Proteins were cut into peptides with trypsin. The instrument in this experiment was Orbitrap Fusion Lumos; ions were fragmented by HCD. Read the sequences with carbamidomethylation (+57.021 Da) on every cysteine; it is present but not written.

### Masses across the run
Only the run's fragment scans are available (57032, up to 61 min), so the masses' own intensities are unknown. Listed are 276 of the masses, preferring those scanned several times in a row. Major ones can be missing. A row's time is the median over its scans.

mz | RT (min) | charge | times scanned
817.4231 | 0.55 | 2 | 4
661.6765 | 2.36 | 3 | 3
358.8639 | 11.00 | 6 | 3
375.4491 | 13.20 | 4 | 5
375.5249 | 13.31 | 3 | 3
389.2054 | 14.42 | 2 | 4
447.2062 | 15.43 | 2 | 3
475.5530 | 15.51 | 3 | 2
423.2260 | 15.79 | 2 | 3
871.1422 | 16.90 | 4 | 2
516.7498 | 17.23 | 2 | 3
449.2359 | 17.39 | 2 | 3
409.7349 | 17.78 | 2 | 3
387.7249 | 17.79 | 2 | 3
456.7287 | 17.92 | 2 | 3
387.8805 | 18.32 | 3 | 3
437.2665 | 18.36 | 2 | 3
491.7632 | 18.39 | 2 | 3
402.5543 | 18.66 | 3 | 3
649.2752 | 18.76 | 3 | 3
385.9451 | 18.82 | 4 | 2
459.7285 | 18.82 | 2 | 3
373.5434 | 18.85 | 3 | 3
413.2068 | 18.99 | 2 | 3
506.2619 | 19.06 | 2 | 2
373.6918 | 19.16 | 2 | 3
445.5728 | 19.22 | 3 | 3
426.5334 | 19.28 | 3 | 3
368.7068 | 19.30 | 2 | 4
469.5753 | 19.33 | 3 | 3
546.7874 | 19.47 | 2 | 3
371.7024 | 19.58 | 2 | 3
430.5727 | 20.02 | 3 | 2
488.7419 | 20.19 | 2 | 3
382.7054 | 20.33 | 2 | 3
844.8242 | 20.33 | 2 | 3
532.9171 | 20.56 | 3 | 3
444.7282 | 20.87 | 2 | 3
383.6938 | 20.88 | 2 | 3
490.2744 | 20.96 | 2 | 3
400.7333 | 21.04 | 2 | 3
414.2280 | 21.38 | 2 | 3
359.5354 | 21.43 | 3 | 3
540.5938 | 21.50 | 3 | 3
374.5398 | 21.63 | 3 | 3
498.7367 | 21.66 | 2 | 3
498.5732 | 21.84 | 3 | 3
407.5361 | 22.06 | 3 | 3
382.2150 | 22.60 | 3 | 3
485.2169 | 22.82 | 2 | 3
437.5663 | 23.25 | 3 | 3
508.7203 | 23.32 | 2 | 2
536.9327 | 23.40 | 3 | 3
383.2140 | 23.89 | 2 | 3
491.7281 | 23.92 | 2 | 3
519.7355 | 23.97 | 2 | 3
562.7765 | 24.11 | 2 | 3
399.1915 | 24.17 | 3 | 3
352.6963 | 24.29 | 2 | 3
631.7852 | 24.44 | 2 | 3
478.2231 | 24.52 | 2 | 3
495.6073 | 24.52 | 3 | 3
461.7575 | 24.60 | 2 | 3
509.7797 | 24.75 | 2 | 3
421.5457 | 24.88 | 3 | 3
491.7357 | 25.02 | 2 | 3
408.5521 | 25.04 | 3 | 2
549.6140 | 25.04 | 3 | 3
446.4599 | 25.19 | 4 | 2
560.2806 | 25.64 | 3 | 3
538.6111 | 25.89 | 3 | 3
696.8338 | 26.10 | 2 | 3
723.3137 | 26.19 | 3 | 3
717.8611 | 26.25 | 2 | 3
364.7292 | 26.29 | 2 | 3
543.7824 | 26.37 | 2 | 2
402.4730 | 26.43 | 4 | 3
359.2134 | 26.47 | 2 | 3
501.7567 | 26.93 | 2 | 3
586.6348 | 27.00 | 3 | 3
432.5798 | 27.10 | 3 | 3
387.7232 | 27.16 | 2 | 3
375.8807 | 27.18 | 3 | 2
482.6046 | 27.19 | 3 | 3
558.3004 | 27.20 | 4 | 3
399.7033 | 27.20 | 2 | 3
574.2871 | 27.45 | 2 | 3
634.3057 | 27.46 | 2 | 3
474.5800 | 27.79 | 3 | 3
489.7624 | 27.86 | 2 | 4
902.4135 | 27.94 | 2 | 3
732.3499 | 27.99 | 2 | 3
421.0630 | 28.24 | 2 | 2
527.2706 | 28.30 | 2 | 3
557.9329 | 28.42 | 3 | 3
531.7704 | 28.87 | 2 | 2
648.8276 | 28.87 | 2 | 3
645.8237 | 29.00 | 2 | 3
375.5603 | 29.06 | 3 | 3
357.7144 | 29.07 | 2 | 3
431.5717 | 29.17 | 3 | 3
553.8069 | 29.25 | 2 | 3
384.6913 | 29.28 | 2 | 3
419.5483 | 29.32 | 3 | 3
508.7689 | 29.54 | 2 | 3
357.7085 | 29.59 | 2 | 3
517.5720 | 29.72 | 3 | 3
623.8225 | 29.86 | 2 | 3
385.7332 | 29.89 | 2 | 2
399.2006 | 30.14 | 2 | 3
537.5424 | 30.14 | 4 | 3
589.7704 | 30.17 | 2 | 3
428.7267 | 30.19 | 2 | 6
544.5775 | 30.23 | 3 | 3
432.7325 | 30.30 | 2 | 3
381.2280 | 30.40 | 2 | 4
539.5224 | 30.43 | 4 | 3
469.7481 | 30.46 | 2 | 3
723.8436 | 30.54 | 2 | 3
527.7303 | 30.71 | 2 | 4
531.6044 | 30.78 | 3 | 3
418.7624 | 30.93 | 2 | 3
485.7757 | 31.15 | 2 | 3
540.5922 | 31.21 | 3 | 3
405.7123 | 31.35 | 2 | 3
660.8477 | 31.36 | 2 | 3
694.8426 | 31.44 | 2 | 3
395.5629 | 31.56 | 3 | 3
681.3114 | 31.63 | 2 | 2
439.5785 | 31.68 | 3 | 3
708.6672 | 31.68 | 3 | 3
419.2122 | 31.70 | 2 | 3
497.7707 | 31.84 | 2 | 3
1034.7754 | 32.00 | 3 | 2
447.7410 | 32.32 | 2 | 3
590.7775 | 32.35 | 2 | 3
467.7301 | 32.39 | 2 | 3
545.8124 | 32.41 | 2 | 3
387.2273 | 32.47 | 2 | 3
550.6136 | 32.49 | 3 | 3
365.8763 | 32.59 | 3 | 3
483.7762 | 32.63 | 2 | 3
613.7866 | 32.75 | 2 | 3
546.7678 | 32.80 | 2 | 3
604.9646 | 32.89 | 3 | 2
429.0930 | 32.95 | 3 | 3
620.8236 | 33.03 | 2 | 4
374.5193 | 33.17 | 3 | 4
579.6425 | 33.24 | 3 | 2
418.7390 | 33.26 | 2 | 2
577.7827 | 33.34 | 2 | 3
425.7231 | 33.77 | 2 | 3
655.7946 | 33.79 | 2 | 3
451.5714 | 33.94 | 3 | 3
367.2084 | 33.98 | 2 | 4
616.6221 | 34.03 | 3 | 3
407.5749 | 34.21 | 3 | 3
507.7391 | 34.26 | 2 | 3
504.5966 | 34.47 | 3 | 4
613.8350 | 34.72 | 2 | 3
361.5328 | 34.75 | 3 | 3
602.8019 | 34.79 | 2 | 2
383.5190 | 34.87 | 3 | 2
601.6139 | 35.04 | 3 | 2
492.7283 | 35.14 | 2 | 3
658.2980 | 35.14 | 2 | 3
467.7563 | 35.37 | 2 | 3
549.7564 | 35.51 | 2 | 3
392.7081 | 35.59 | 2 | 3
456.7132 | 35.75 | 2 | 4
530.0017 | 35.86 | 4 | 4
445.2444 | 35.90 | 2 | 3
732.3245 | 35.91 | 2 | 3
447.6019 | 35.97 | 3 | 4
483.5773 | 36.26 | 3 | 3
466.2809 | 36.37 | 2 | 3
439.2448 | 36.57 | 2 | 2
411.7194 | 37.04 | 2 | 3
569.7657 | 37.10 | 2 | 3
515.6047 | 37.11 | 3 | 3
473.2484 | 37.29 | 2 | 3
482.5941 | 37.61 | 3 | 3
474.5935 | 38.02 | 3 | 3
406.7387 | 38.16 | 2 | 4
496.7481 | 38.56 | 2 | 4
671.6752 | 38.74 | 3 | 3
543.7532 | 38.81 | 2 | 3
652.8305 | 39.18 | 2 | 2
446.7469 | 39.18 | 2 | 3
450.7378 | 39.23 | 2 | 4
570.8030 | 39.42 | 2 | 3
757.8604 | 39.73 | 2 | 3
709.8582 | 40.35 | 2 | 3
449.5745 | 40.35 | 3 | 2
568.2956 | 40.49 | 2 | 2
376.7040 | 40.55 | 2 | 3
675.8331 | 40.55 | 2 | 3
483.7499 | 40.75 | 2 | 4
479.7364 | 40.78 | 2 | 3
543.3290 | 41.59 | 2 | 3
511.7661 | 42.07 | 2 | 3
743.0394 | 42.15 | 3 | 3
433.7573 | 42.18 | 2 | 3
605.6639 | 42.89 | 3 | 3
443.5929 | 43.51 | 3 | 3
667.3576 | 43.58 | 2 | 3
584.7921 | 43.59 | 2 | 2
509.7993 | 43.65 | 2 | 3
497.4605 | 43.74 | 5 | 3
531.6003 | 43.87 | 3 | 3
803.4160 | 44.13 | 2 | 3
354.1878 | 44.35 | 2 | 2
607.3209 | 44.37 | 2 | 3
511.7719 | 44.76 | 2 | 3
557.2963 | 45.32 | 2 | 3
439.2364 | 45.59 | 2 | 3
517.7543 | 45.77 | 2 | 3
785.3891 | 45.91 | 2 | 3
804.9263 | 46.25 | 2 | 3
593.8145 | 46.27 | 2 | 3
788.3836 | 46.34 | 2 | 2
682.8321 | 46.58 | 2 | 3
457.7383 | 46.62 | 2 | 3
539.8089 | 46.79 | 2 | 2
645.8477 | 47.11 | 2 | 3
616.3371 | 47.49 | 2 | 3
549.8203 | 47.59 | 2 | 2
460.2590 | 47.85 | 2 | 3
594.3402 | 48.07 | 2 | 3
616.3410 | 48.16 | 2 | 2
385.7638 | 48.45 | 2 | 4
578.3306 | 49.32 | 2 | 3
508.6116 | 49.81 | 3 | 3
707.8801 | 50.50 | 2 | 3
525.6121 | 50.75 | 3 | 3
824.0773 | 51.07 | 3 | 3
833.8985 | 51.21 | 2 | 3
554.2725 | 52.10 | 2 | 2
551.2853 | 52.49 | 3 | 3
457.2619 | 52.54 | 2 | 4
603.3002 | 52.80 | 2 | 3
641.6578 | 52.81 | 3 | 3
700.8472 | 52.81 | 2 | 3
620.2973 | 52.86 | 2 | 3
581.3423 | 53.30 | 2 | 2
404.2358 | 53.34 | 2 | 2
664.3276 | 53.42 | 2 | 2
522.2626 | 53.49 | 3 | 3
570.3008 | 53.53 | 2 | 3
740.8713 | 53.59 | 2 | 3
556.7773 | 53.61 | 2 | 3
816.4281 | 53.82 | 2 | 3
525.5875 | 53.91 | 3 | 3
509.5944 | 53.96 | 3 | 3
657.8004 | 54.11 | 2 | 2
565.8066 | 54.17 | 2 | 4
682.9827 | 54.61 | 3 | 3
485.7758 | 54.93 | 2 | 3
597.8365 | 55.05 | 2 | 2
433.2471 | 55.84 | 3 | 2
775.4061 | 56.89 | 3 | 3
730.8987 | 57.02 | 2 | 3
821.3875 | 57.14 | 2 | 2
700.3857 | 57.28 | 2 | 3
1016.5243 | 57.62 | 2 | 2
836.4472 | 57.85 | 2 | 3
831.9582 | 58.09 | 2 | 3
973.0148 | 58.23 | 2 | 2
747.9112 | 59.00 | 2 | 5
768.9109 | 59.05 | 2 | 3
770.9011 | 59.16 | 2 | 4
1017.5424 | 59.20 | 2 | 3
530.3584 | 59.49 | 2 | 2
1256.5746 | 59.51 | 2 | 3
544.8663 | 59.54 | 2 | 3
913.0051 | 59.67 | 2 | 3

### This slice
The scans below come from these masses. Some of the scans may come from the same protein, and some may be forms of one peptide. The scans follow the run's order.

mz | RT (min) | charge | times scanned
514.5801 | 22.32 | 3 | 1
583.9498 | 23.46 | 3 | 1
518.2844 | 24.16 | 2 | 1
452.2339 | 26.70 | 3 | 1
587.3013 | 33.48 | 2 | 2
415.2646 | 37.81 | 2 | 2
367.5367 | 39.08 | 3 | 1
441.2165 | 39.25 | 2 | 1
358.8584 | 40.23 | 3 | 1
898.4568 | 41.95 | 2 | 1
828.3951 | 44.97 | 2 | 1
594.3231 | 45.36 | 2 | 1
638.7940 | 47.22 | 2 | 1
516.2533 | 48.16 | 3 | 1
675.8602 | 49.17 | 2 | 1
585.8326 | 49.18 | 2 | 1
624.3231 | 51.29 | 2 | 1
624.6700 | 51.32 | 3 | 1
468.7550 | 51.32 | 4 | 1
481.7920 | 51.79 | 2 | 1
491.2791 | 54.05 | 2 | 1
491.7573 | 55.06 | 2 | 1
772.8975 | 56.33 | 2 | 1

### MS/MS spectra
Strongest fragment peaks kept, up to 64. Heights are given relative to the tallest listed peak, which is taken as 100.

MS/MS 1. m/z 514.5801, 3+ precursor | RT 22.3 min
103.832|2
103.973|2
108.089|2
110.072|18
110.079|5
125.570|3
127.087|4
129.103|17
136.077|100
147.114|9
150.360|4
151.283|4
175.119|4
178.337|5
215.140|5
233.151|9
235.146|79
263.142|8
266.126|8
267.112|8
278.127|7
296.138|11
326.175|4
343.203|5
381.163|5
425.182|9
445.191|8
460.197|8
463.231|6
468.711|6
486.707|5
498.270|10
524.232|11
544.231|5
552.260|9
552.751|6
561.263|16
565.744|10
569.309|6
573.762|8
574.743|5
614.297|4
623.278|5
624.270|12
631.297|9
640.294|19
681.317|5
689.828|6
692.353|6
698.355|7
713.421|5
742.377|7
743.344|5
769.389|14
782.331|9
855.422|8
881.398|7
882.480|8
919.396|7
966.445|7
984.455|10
Putative IDs:
  YVGTHEYGHHQTL | 99%
Fragment assignments:
- y2, 233.151
- y4, 498.270
- y6, 692.353
- y7, 855.422
- y8, 984.455
- y9++, 561.263
- y11++, 640.294
- y12++, 689.828
- b2, 263.142
- y2-H2O, 215.140
- y3-H2O, 343.203
- y8-H2O, 966.445
- y9-H2O++, 552.260
- y9-NH3++, 552.751
- y11-H2O++, 631.297
- y12-NH3++, 681.317
- b8-H2O++, 445.191
- a2, 235.146
- int HQ, 266.126
- int HE, 267.112
- int GTH-H2O, 278.127
- int GTH, 296.138
- int GTHE, 425.182
- imm(H), 110.072
- imm(Y), 136.077

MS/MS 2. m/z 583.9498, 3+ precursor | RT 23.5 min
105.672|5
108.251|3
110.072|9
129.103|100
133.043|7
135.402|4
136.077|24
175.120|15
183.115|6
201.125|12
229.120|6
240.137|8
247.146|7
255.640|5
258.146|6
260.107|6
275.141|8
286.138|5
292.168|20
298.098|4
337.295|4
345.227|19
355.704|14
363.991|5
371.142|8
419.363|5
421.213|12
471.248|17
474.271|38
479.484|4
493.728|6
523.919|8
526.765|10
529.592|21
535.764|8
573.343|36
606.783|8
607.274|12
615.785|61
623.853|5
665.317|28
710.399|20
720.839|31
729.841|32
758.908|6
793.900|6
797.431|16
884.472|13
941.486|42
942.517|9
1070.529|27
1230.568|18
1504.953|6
Putative IDs:
  YKEVCEGSSHVEAVR | 99%
Fragment assignments:
- y1, 175.120
- y3, 345.227
- y4, 474.271
- y5, 573.343
- y6, 710.399
- y6++, 355.704
- y7, 797.431
- y8, 884.472
- y9, 941.486
- y9++, 471.248
- y10, 1070.529
- y10++, 535.764
- y11, 1230.568
- y11++, 615.785
- y12++, 665.317
- y13++, 729.841
- y14+++, 529.592
- b2, 292.168
- b3, 421.213
- y10-H2O++, 526.765
- y11-H2O++, 606.783
- y11-NH3++, 607.274
- y13-H2O++, 720.839
- b2-NH3, 275.141
- int EV-CO, 201.125
- int EV, 229.120
- int KE-H2O, 240.137
- int KE, 258.146
- int VC, 260.107
- imm(H), 110.072
- imm(C(cam)), 133.043
- imm(Y), 136.077

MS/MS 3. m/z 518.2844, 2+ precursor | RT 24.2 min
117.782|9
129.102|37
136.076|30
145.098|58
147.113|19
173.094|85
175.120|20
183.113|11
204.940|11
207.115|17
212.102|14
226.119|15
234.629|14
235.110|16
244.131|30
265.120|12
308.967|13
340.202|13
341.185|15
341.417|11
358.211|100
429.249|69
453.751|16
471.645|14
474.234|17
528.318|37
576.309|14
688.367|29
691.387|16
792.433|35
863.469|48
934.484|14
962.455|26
Putative IDs:
  TAATYVAPNK | 99%
Fragment assignments:
- y1, 147.113
- y3, 358.211
- y4, 429.249
- y5, 528.318
- y6, 691.387
- y7, 792.433
- y8, 863.469
- b2, 173.094
- b3, 244.131
- y1-H2O, 129.102
- y3-H2O, 340.202
- y3-NH3, 341.185
- b3-H2O, 226.119
- a2, 145.098
- int TY, 265.120
- imm(Y), 136.076

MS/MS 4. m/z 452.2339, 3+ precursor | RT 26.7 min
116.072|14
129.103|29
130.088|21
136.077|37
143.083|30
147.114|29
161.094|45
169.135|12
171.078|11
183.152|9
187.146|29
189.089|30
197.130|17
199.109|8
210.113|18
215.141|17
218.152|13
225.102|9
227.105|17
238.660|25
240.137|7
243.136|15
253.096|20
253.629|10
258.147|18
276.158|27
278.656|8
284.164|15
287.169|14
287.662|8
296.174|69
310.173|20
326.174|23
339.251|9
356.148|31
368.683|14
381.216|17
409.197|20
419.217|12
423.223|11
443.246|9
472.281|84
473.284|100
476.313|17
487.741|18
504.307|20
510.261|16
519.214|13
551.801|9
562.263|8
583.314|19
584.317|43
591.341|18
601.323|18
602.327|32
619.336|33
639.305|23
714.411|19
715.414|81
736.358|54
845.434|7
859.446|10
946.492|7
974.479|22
Putative IDs:
  DHRPIPEEYAK | 99%
Fragment assignments:
- y1, 147.114
- y2, 218.152
- y3, 381.216
- y4, 510.261
- y5, 639.305
- y6, 736.358
- y6++, 368.683
- y8, 946.492
- y9++, 551.801
- b2, 253.096
- b3, 409.197
- b4++, 253.629
- b5, 619.336
- b5++, 310.173
- b7, 845.434
- b7++, 423.223
- b8, 974.479
- b8++, 487.741
- y1-H2O, 129.103
- y1-NH3, 130.088
- b5-H2O, 601.323
- a2, 225.102
- a5, 591.341
- int PEE, 356.148
- int HRPI, 504.307
- int PEEY, 519.214
- imm(Y), 136.077

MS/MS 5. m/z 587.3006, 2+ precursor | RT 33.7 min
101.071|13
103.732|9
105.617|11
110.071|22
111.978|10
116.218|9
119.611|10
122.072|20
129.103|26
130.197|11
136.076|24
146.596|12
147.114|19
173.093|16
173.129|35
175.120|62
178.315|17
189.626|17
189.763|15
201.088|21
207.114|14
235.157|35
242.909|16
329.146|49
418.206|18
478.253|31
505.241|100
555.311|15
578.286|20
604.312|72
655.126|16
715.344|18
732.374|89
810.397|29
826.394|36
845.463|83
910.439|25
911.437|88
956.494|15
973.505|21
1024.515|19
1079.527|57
Putative IDs:
  AEQLQVSAGDR | 99%
Fragment assignments:
- y1, 175.120
- y4, 418.206
- y5, 505.241
- y6, 604.312
- y7, 732.374
- y8, 845.463
- y9, 973.505
- b2, 201.088
- b3, 329.146
- y7-NH3, 715.344
- y9-NH3, 956.494
- y9-H2O++, 478.253
- b8-NH3, 810.397
- a2, 173.093
- p-H2O++, 578.286
- imm(Q), 101.071

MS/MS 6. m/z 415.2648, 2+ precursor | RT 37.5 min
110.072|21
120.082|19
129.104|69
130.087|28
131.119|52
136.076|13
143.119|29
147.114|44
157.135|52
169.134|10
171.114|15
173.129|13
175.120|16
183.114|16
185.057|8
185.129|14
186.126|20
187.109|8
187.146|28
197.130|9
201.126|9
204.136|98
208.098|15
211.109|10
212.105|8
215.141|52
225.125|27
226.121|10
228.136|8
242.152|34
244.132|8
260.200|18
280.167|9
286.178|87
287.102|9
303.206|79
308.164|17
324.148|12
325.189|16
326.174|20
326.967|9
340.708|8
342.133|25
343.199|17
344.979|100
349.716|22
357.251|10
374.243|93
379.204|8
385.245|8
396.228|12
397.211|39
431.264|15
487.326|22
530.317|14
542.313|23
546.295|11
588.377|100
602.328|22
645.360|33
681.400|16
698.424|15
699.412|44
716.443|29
Putative IDs:
  IQTIAVGK | 99%
Fragment assignments:
- y1, 147.114
- y2, 204.136
- y3, 303.206
- y4, 374.243
- y5, 487.326
- y6, 588.377
- y7, 716.443
- b2, 242.152
- b3, 343.199
- y1-H2O, 129.104
- y1-NH3, 130.087
- y2-H2O, 186.126
- y2-NH3, 187.109
- y3-NH3, 286.178
- y7-H2O, 698.424
- y7-NH3, 699.412
- y7-H2O++, 349.716
- b2-NH3, 225.125
- b3-H2O, 325.189
- b3-NH3, 326.174
- int AV-CO, 143.119
- int IA-CO, 157.135
- int AV, 171.114
- int IA, 185.129
- int TI-CO, 187.146
- int TI-H2O, 197.130
- int TI, 215.141
- int AVG, 228.136

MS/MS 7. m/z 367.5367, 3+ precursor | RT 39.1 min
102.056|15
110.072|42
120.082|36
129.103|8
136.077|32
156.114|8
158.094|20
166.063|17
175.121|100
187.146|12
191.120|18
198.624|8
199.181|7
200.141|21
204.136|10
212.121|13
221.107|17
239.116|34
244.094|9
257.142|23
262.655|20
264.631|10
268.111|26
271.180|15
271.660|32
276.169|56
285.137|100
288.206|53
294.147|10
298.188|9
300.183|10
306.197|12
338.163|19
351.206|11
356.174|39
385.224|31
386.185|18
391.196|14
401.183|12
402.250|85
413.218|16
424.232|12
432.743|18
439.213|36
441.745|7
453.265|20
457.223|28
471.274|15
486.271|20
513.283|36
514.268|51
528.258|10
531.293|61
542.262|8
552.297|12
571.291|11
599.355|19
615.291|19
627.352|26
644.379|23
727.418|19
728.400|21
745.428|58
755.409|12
Putative IDs:
  AFHTIENIR | 99%
Fragment assignments:
- y1, 175.121
- y2, 288.206
- y3, 402.250
- y4, 531.293
- y5, 644.379
- y6, 745.428
- y7++, 441.745
- b3, 356.174
- b4, 457.223
- y1-NH3, 158.094
- y2-NH3, 271.180
- y3-NH3, 385.224
- y4-H2O, 513.283
- y4-NH3, 514.268
- y4-H2O++, 257.142
- y5-NH3, 627.352
- y6-H2O, 727.418
- y6-NH3, 728.400
- y7-H2O++, 432.743
- b3-H2O, 338.163
- b4-H2O, 439.213
- b5-H2O, 552.297
- a2, 191.120
- int HT-H2O, 221.107
- int HT, 239.116
- int EN, 244.094
- int FH, 285.137
- int FHT, 386.185
- imm(E), 102.056
- imm(H), 110.072
- imm(F), 120.082

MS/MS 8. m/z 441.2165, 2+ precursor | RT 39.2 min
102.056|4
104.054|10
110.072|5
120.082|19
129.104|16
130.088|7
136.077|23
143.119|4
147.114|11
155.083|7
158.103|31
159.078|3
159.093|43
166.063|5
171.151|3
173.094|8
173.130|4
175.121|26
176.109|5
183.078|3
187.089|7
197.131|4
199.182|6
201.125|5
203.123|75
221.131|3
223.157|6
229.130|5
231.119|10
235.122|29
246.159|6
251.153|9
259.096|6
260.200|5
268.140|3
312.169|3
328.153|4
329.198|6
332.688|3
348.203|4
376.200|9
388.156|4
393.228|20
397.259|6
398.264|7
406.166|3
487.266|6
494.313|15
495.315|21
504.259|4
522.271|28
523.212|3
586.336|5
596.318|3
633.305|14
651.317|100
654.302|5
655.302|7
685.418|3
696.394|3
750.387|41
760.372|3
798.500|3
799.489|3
Putative IDs:
  MVEEFAR | 99%
Fragment assignments:
- y1, 175.121
- y2, 246.159
- y3, 393.228
- y4, 522.271
- y5, 651.317
- y6, 750.387
- b2, 231.119
- y2-NH3, 229.130
- y3-NH3, 376.200
- y4-H2O, 504.259
- y5-H2O, 633.305
- a2, 203.123
- int EE, 259.096
- int EEF-H2O, 388.156
- int EEF, 406.166
- imm(E), 102.056
- imm(M), 104.054
- imm(F), 120.082

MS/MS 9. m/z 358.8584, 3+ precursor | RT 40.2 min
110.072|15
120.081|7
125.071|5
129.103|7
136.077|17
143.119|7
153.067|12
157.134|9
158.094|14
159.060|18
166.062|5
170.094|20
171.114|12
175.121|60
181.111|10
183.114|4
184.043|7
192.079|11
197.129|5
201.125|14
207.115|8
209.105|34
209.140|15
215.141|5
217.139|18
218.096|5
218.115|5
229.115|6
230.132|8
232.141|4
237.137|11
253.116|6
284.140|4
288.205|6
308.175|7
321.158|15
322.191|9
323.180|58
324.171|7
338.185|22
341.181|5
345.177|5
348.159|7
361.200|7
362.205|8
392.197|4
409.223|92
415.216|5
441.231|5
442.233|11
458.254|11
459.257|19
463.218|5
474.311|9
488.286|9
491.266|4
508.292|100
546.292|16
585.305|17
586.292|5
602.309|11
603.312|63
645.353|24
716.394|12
Putative IDs:
  NMLAHVAYR | 99%
Fragment assignments:
- y1, 175.121
- y2, 338.185
- y3, 409.223
- y4, 508.292
- y5, 645.353
- y5++, 323.180
- y6, 716.394
- b5++, 284.140
- y1-NH3, 158.094
- y2-NH3, 321.158
- y3-NH3, 392.197
- y4-NH3, 491.266
- a2, 218.096
- int VA-CO, 143.119
- int VA, 171.114
- int AH-CO, 181.111
- int AH, 209.105
- int HV-CO, 209.140
- int HV, 237.137
- int AHV, 308.175
- int LAH, 322.191
- imm(H), 110.072
- imm(Y), 136.077

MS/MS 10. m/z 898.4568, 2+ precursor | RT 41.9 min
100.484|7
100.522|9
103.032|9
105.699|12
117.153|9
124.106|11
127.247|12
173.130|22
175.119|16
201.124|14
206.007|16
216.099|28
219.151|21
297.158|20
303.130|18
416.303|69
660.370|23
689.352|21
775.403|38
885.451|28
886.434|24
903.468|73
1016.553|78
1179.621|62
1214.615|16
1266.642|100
Putative IDs:
  VTNSQSYLQDEDLRK | 99%
Fragment assignments:
- y3, 416.303
- y5, 660.370
- y6, 775.403
- y7, 903.468
- y8, 1016.553
- y9, 1179.621
- y10, 1266.642
- b2, 201.124
- y7-H2O, 885.451
- y7-NH3, 886.434
- y11-NH3++, 689.352
- b3-H2O, 297.158
- a2, 173.130
- int TN, 216.099

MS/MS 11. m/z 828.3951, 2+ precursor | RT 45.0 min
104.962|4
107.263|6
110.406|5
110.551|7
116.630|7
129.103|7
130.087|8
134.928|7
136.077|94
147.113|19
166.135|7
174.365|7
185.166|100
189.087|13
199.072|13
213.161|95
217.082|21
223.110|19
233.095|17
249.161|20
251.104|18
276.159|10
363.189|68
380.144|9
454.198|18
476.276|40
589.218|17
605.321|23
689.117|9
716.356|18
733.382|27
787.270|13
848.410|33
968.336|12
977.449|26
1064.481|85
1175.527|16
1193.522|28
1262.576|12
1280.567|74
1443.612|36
Putative IDs:
  VLYSESEDQEISEK | 99%
Fragment assignments:
- y1, 147.113
- y2, 276.159
- y3, 363.189
- y4, 476.276
- y5, 605.321
- y6, 733.382
- y7, 848.410
- y8, 977.449
- y9, 1064.481
- y10, 1193.522
- y11, 1280.567
- y12, 1443.612
- b2, 213.161
- y1-H2O, 129.103
- y1-NH3, 130.087
- y6-NH3, 716.356
- y10-H2O, 1175.527
- a2, 185.166
- int SE-CO, 189.087
- int SE-H2O, 199.072
- int SE, 217.082
- int YS-CO, 223.110
- int YS-H2O, 233.095
- int YS, 251.104
- imm(Y), 136.077

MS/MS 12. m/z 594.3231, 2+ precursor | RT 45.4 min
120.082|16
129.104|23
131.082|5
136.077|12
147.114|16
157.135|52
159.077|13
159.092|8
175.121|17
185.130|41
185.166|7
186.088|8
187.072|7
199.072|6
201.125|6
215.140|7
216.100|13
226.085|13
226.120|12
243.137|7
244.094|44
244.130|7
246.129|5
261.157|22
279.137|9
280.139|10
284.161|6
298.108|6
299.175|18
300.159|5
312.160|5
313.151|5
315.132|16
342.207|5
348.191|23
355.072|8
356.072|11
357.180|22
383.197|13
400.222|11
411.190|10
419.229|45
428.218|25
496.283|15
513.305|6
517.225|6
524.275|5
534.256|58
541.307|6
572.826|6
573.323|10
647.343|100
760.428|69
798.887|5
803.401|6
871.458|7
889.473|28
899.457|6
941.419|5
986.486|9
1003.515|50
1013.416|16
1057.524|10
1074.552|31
Putative IDs:
  LANEIIDASNK | 99%
Fragment assignments:
- y1, 147.114
- y2, 261.157
- y3, 348.191
- y4, 419.229
- y5, 534.256
- y6, 647.343
- y7, 760.428
- y8, 889.473
- y9, 1003.515
- y10, 1074.552
- b2, 185.130
- b3, 299.175
- b4, 428.218
- b5, 541.307
- y1-H2O, 129.104
- y2-NH3, 244.130
- y8-H2O, 871.458
- y9-NH3, 986.486
- y10-NH3, 1057.524
- b4-NH3, 411.190
- b5-NH3, 524.275
- a2, 157.135
- a4, 400.222
- a5, 513.305
- int AS-CO, 131.082
- int AS, 159.077
- int AN, 186.088
- int DA, 187.072
- int EI-CO, 215.140
- int NE-CO, 216.100
- int NE-H2O, 226.085
- int EI, 243.137
- int NE, 244.094
- int IDA, 300.159
- int ANE, 315.132
- int IID, 342.207
- int NEI, 357.180

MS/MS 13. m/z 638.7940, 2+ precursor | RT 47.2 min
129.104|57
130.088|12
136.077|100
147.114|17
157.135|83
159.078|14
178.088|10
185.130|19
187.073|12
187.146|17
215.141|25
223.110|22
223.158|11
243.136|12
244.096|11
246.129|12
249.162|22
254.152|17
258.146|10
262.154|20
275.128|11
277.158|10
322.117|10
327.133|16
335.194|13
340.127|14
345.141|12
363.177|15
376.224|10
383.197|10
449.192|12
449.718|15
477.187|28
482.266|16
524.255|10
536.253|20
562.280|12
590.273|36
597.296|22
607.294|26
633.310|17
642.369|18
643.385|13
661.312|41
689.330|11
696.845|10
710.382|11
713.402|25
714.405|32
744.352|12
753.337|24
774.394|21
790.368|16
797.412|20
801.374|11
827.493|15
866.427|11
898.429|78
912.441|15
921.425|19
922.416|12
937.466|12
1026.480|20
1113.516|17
Putative IDs:
  YSNDSIDFSTK | 99%
Fragment assignments:
- y1, 147.114
- y3, 335.194
- y4, 482.266
- y5, 597.296
- y6, 710.382
- y7, 797.412
- y8, 912.441
- y9, 1026.480
- y10, 1113.516
- y1-H2O, 129.104
- y1-NH3, 130.088
- a2, 223.110
- imm(Y), 136.077

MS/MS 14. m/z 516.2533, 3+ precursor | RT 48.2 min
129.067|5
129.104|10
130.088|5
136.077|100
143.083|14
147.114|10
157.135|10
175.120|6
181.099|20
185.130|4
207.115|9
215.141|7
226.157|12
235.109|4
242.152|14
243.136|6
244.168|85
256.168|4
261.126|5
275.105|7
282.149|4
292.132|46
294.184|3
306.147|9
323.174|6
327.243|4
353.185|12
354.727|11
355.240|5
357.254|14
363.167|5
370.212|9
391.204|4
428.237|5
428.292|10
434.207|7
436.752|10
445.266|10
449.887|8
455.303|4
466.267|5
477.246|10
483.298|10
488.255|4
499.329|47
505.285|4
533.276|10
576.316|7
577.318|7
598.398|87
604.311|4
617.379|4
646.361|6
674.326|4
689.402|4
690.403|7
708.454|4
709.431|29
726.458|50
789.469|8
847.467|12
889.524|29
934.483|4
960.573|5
Putative IDs:
  AGAPEDNNSHLFFK | 30%
  something else | 70%
Fragment assignments:
- y1, 147.114
- y2, 294.184
- y11++, 674.326
- b2, 129.067
- y1-H2O, 129.104
- y1-NH3, 130.088

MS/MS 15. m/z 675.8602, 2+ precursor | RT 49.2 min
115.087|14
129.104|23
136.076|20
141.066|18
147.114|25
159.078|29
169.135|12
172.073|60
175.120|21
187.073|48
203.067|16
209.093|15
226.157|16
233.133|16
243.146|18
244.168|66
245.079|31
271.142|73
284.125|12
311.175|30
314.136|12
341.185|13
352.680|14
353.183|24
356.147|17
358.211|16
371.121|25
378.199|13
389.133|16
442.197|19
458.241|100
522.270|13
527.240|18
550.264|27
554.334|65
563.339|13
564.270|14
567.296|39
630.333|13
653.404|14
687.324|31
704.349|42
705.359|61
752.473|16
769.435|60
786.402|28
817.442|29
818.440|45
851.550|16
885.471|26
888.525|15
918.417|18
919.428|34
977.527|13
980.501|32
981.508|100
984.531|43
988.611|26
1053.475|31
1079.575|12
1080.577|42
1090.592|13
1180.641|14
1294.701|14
Putative IDs:
  GNVVYLHGFTSR selected as M+1 | 99%
Fragment assignments:
- y1, 175.120
- y5, 567.296
- y6, 704.349
- y6++, 352.680
- y7, 817.442
- y8, 980.501
- y9, 1079.575
- b2, 172.073
- b3, 271.142
- y5-NH3, 550.264
- y6-NH3, 687.324
- b4-NH3, 353.183
- a3, 243.146
- imm(Y), 136.076
- y6 13C, 705.359
- y7 13C, 818.440
- y8 13C, 981.508
- y9 13C, 1080.577

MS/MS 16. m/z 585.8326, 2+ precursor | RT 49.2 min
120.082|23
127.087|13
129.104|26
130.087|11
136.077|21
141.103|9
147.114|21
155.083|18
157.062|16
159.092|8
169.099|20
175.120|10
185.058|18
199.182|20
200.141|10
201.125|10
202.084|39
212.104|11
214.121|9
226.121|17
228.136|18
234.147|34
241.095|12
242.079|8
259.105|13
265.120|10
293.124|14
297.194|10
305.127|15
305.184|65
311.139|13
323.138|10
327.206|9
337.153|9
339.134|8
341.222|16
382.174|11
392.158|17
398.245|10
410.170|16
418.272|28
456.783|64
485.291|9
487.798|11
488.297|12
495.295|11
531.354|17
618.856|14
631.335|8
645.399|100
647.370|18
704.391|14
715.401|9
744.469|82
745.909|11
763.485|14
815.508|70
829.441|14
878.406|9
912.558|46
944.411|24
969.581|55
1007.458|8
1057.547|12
Putative IDs:
  SNGPAVNLIASK | 99%
Fragment assignments:
- y1, 147.114
- y2, 234.147
- y3, 305.184
- y4, 418.272
- y5, 531.354
- y6, 645.399
- y7, 744.469
- y8, 815.508
- y9, 912.558
- y9++, 456.783
- y10, 969.581
- y10++, 485.291
- b2, 202.084
- b3, 259.105
- y1-H2O, 129.104
- y1-NH3, 130.087
- b2-NH3, 185.058
- b3-H2O, 241.095
- b3-NH3, 242.079
- b4-NH3, 339.134
- b5-NH3, 410.170
- int GP-CO, 127.087
- int PA-CO, 141.103
- int GP, 155.083
- int PA, 169.099
- int NL-CO, 200.141
- int VN, 214.121
- int GPA, 226.121
- int NL, 228.136
- int VNL, 327.206
- int NLI, 341.222
- int AVNL, 398.245
- int PAVNL, 495.295

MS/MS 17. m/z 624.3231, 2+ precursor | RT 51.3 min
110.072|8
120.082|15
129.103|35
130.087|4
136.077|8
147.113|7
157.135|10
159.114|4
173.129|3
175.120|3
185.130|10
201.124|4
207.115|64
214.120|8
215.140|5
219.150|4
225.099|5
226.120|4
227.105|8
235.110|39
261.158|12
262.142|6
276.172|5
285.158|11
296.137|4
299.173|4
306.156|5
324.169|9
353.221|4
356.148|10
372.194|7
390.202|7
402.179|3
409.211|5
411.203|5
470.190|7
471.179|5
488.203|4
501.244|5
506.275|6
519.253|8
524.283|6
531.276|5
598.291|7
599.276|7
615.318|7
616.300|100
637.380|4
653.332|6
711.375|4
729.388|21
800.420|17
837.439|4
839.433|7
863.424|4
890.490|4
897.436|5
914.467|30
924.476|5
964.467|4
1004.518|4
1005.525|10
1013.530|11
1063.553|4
Putative IDs:
  SFVNALPEENK | 99%
Fragment assignments:
- y1, 147.113
- y2, 261.158
- y3, 390.202
- y5, 616.300
- y7, 800.420
- y8, 914.467
- y9, 1013.530
- b2, 235.110
- b5, 519.253
- b7, 729.388
- y1-H2O, 129.103
- y1-NH3, 130.087
- y3-H2O, 372.194
- y5-H2O, 598.291
- y5-NH3, 599.276
- y8-NH3, 897.436
- b5-H2O, 501.244
- b7-H2O, 711.375
- a2, 207.115
- p-H2O++, 615.318
- int AL-CO, 157.135
- int AL, 185.130
- int VN, 214.120
- int PE, 227.105
- int VNA, 285.158
- int NAL, 299.173
- int PEE, 356.148
- int PEEN, 470.190
- imm(F), 120.082

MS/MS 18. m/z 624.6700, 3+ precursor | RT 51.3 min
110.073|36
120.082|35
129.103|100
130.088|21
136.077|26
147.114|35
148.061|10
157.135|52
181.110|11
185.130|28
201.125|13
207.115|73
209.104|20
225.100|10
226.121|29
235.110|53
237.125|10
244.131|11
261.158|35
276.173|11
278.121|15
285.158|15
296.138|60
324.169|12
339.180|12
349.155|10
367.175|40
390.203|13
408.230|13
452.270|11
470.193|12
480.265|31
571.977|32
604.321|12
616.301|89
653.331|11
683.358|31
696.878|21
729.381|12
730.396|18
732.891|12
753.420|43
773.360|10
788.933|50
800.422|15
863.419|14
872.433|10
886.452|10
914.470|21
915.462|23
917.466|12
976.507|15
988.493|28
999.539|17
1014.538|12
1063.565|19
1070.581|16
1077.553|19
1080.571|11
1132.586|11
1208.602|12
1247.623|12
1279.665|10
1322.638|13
Putative IDs:
  TGHAIIFERPNEVFNK | 99%
Fragment assignments:
- y1, 147.114
- y2, 261.158
- y3, 408.230
- y9, 1132.586
- y10, 1279.665
- y11++, 696.878
- y12++, 753.420
- y13++, 788.933
- y14+++, 571.977
- b3, 296.138
- b4, 367.175
- b5, 480.265
- b12++, 683.358
- b13++, 732.891
- y1-H2O, 129.103
- y1-NH3, 130.088
- y2-NH3, 244.131
- a4, 339.180
- a5, 452.270
- imm(H), 110.073
- imm(F), 120.082
Another precursor seems to contribute: SFVNALPEENK (2+), giving b2 235.110, y3 390.203, y5 616.301, y6 729.381, y7 800.422, y8 914.470

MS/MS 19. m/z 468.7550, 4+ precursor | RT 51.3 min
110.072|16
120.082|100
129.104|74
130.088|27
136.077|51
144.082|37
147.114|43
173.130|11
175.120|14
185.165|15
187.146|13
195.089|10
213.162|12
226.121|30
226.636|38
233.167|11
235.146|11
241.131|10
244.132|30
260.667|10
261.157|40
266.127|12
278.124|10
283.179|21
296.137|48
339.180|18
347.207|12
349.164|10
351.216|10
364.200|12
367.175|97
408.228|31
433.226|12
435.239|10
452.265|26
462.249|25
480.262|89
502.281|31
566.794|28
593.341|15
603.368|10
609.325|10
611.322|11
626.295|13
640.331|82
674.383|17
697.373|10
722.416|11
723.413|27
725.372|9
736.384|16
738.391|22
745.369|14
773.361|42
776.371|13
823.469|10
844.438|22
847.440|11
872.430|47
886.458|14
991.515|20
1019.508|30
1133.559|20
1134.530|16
Same neutral mass as scan 18, at another charge and at about the same time. The peaks in common include that scan's b3, b4, b5, y1, y2 and y3.
Putative IDs:
  TGHAIIFERPNEVFNK | 99%
Fragment assignments:
- y1, 147.114
- y2, 261.157
- y3, 408.228
- y7, 847.440
- y8++, 502.281
- y9++, 566.794
- y10++, 640.331
- b3, 296.137
- b4, 367.175
- b5, 480.262
- b6, 593.341
- b8++, 435.239
- y1-H2O, 129.104
- y1-NH3, 130.088
- y2-NH3, 244.132
- b3-H2O, 278.124
- b4-H2O, 349.164
- b5-H2O, 462.249
- b7-H2O, 722.416
- a4, 339.180
- a5, 452.265
- int GH, 195.089
- int GHA, 266.127
- int FER, 433.226
- imm(H), 110.072
- imm(F), 120.082

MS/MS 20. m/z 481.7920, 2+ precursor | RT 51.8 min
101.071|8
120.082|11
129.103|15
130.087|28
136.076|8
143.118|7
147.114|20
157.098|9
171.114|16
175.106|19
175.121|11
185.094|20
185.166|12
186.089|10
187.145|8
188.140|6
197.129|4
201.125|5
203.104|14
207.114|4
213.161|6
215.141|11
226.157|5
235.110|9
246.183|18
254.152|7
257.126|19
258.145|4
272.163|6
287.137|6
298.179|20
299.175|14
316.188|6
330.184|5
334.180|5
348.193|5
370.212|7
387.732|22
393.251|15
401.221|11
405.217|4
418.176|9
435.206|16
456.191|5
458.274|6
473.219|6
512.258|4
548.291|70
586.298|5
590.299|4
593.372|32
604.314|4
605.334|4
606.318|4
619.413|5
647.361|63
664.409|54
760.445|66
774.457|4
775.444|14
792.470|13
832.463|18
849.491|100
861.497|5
Putative IDs:
  IGQAISFVK | 99%
Fragment assignments:
- y1, 147.114
- y2, 246.183
- y3, 393.251
- y5, 593.372
- y6, 664.409
- y7, 792.470
- y8, 849.491
- b2, 171.114
- b3, 299.175
- b4, 370.212
- y1-H2O, 129.103
- y1-NH3, 130.087
- y7-H2O, 774.457
- y7-NH3, 775.444
- y7-H2O++, 387.732
- y8-NH3, 832.463
- a2, 143.118
- int GQ, 186.089
- int IS, 201.125
- int SF-CO, 207.114
- int SF, 235.110
- int AIS-H2O, 254.152
- int GQA, 257.126
- int AIS, 272.163
- int ISF-H2O, 330.184
- int SFV, 334.180
- int ISF, 348.193
- imm(Q), 101.071
- imm(F), 120.082
Another precursor seems to contribute: TTLVIMER (2+), giving y1 175.121, b2 203.104, b3 316.188, y3 435.206, y4 548.291, y5 647.361, y6 760.445, y7 861.497

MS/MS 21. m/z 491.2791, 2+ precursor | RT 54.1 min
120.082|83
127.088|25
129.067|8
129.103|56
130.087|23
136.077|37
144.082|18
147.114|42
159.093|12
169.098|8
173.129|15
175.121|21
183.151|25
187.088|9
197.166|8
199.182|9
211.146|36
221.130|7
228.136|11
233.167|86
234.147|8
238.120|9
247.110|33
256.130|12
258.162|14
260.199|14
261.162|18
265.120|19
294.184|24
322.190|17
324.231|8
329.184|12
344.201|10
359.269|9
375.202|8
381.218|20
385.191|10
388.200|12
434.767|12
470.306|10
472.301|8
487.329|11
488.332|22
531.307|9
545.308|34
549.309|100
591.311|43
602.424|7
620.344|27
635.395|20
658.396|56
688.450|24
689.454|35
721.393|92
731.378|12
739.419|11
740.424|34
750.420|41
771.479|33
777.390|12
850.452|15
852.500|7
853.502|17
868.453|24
Putative IDs:
  LFTAPASFK | 99%
Fragment assignments:
- y1, 147.114
- y2, 294.184
- y3, 381.218
- y5, 549.309
- y6, 620.344
- y7, 721.393
- b2, 261.162
- y1-H2O, 129.103
- y1-NH3, 130.087
- y8-H2O, 850.452
- b3-H2O, 344.201
- a2, 233.167
- int PAS-H2O, 238.120
- int PAS, 256.130
- imm(F), 120.082

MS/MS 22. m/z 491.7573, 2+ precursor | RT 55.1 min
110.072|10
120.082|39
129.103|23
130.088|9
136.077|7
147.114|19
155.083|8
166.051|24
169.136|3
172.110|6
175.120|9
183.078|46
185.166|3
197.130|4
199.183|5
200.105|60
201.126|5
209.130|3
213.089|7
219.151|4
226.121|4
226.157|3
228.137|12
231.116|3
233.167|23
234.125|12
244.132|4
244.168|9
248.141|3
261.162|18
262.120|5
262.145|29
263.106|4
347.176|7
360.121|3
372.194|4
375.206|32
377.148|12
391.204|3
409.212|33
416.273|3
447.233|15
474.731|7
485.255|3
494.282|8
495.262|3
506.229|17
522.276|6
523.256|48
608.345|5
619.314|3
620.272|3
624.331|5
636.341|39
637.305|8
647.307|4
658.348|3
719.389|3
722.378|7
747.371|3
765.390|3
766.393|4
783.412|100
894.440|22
Putative IDs:
  AQFLNFDK | 99%
Fragment assignments:
- y1, 147.114
- y2, 262.145
- y3, 409.212
- y4, 523.256
- y5, 636.341
- y6, 783.412
- b2, 200.105
- b3, 347.176
- y1-H2O, 129.103
- y1-NH3, 130.088
- y2-H2O, 244.132
- y3-H2O, 391.204
- y4-NH3, 506.229
- y5-NH3, 619.314
- y7-NH3, 894.440
- y7-H2O++, 447.233
- b2-NH3, 183.078
- a2, 172.110
- int LN, 228.137
- int FL-CO, 233.167
- int NF-CO, 234.125
- int FL, 261.162
- int NF, 262.120
- int FD, 263.106
- int FLN, 375.206
- int NFD, 377.148
- int FLNF, 522.276
- imm(F), 120.082

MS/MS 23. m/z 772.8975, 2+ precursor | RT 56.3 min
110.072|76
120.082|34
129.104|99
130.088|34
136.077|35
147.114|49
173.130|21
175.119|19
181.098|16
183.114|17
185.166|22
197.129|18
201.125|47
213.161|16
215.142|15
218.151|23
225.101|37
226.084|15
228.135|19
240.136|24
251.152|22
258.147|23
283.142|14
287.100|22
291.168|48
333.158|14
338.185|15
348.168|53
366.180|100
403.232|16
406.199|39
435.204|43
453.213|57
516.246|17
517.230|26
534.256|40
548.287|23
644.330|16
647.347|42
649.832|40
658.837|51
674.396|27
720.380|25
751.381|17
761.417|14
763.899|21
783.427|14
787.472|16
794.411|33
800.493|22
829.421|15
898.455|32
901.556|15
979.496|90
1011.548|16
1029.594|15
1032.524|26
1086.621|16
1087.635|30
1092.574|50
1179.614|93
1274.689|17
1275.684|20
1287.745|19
Putative IDs:
  DLHSLGQFIQDGSK | 99%
Fragment assignments:
- y1, 147.114
- y3, 291.168
- y4, 406.199
- y5, 534.256
- y6, 647.347
- y7, 794.411
- y9, 979.496
- y10, 1092.574
- y11, 1179.614
- y12++, 658.837
- b3, 366.180
- b4, 453.213
- b7, 751.381
- b8, 898.455
- b9, 1011.548
- y1-H2O, 129.104
- y1-NH3, 130.088
- y5-H2O, 516.246
- y5-NH3, 517.230
- y12-H2O++, 649.832
- b3-H2O, 348.168
- b4-H2O, 435.204
- b5-H2O, 548.287
- a2, 201.125
- a3, 338.185
- p-H2O++, 763.899
- int HS, 225.101
- int SLG-H2O, 240.136
- int LH, 251.152
- int SLG, 258.147
- int GQF, 333.158
- imm(H), 110.072
- imm(F), 120.082

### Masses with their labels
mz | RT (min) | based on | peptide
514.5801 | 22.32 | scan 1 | YVGTHEYGHHQTL
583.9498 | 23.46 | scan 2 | YKEVCEGSSHVEAVR
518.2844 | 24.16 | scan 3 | TAATYVAPNK
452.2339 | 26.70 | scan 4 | DHRPIPEEYAK
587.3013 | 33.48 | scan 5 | AEQLQVSAGDR
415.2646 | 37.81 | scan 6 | IQTIAVGK
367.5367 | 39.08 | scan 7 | AFHTIENIR
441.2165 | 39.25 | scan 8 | MVEEFAR
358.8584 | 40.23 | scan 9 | NMLAHVAYR
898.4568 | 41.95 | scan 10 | VTNSQSYLQDEDLRK
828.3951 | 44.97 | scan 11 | VLYSESEDQEISEK
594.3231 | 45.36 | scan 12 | LANEIIDASNK
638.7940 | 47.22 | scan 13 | YSNDSIDFSTK
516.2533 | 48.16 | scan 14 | AGAPEDNNSHLFFK (only a guess)
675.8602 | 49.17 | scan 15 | GNVVYLHGFTSR selected as M+1
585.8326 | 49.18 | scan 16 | SNGPAVNLIASK
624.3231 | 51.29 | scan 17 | SFVNALPEENK
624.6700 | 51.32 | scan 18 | TGHAIIFERPNEVFNK
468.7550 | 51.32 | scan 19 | TGHAIIFERPNEVFNK
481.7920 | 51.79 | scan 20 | IGQAISFVK
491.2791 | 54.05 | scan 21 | LFTAPASFK
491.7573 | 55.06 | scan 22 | AQFLNFDK
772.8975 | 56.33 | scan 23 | DLHSLGQFIQDGSK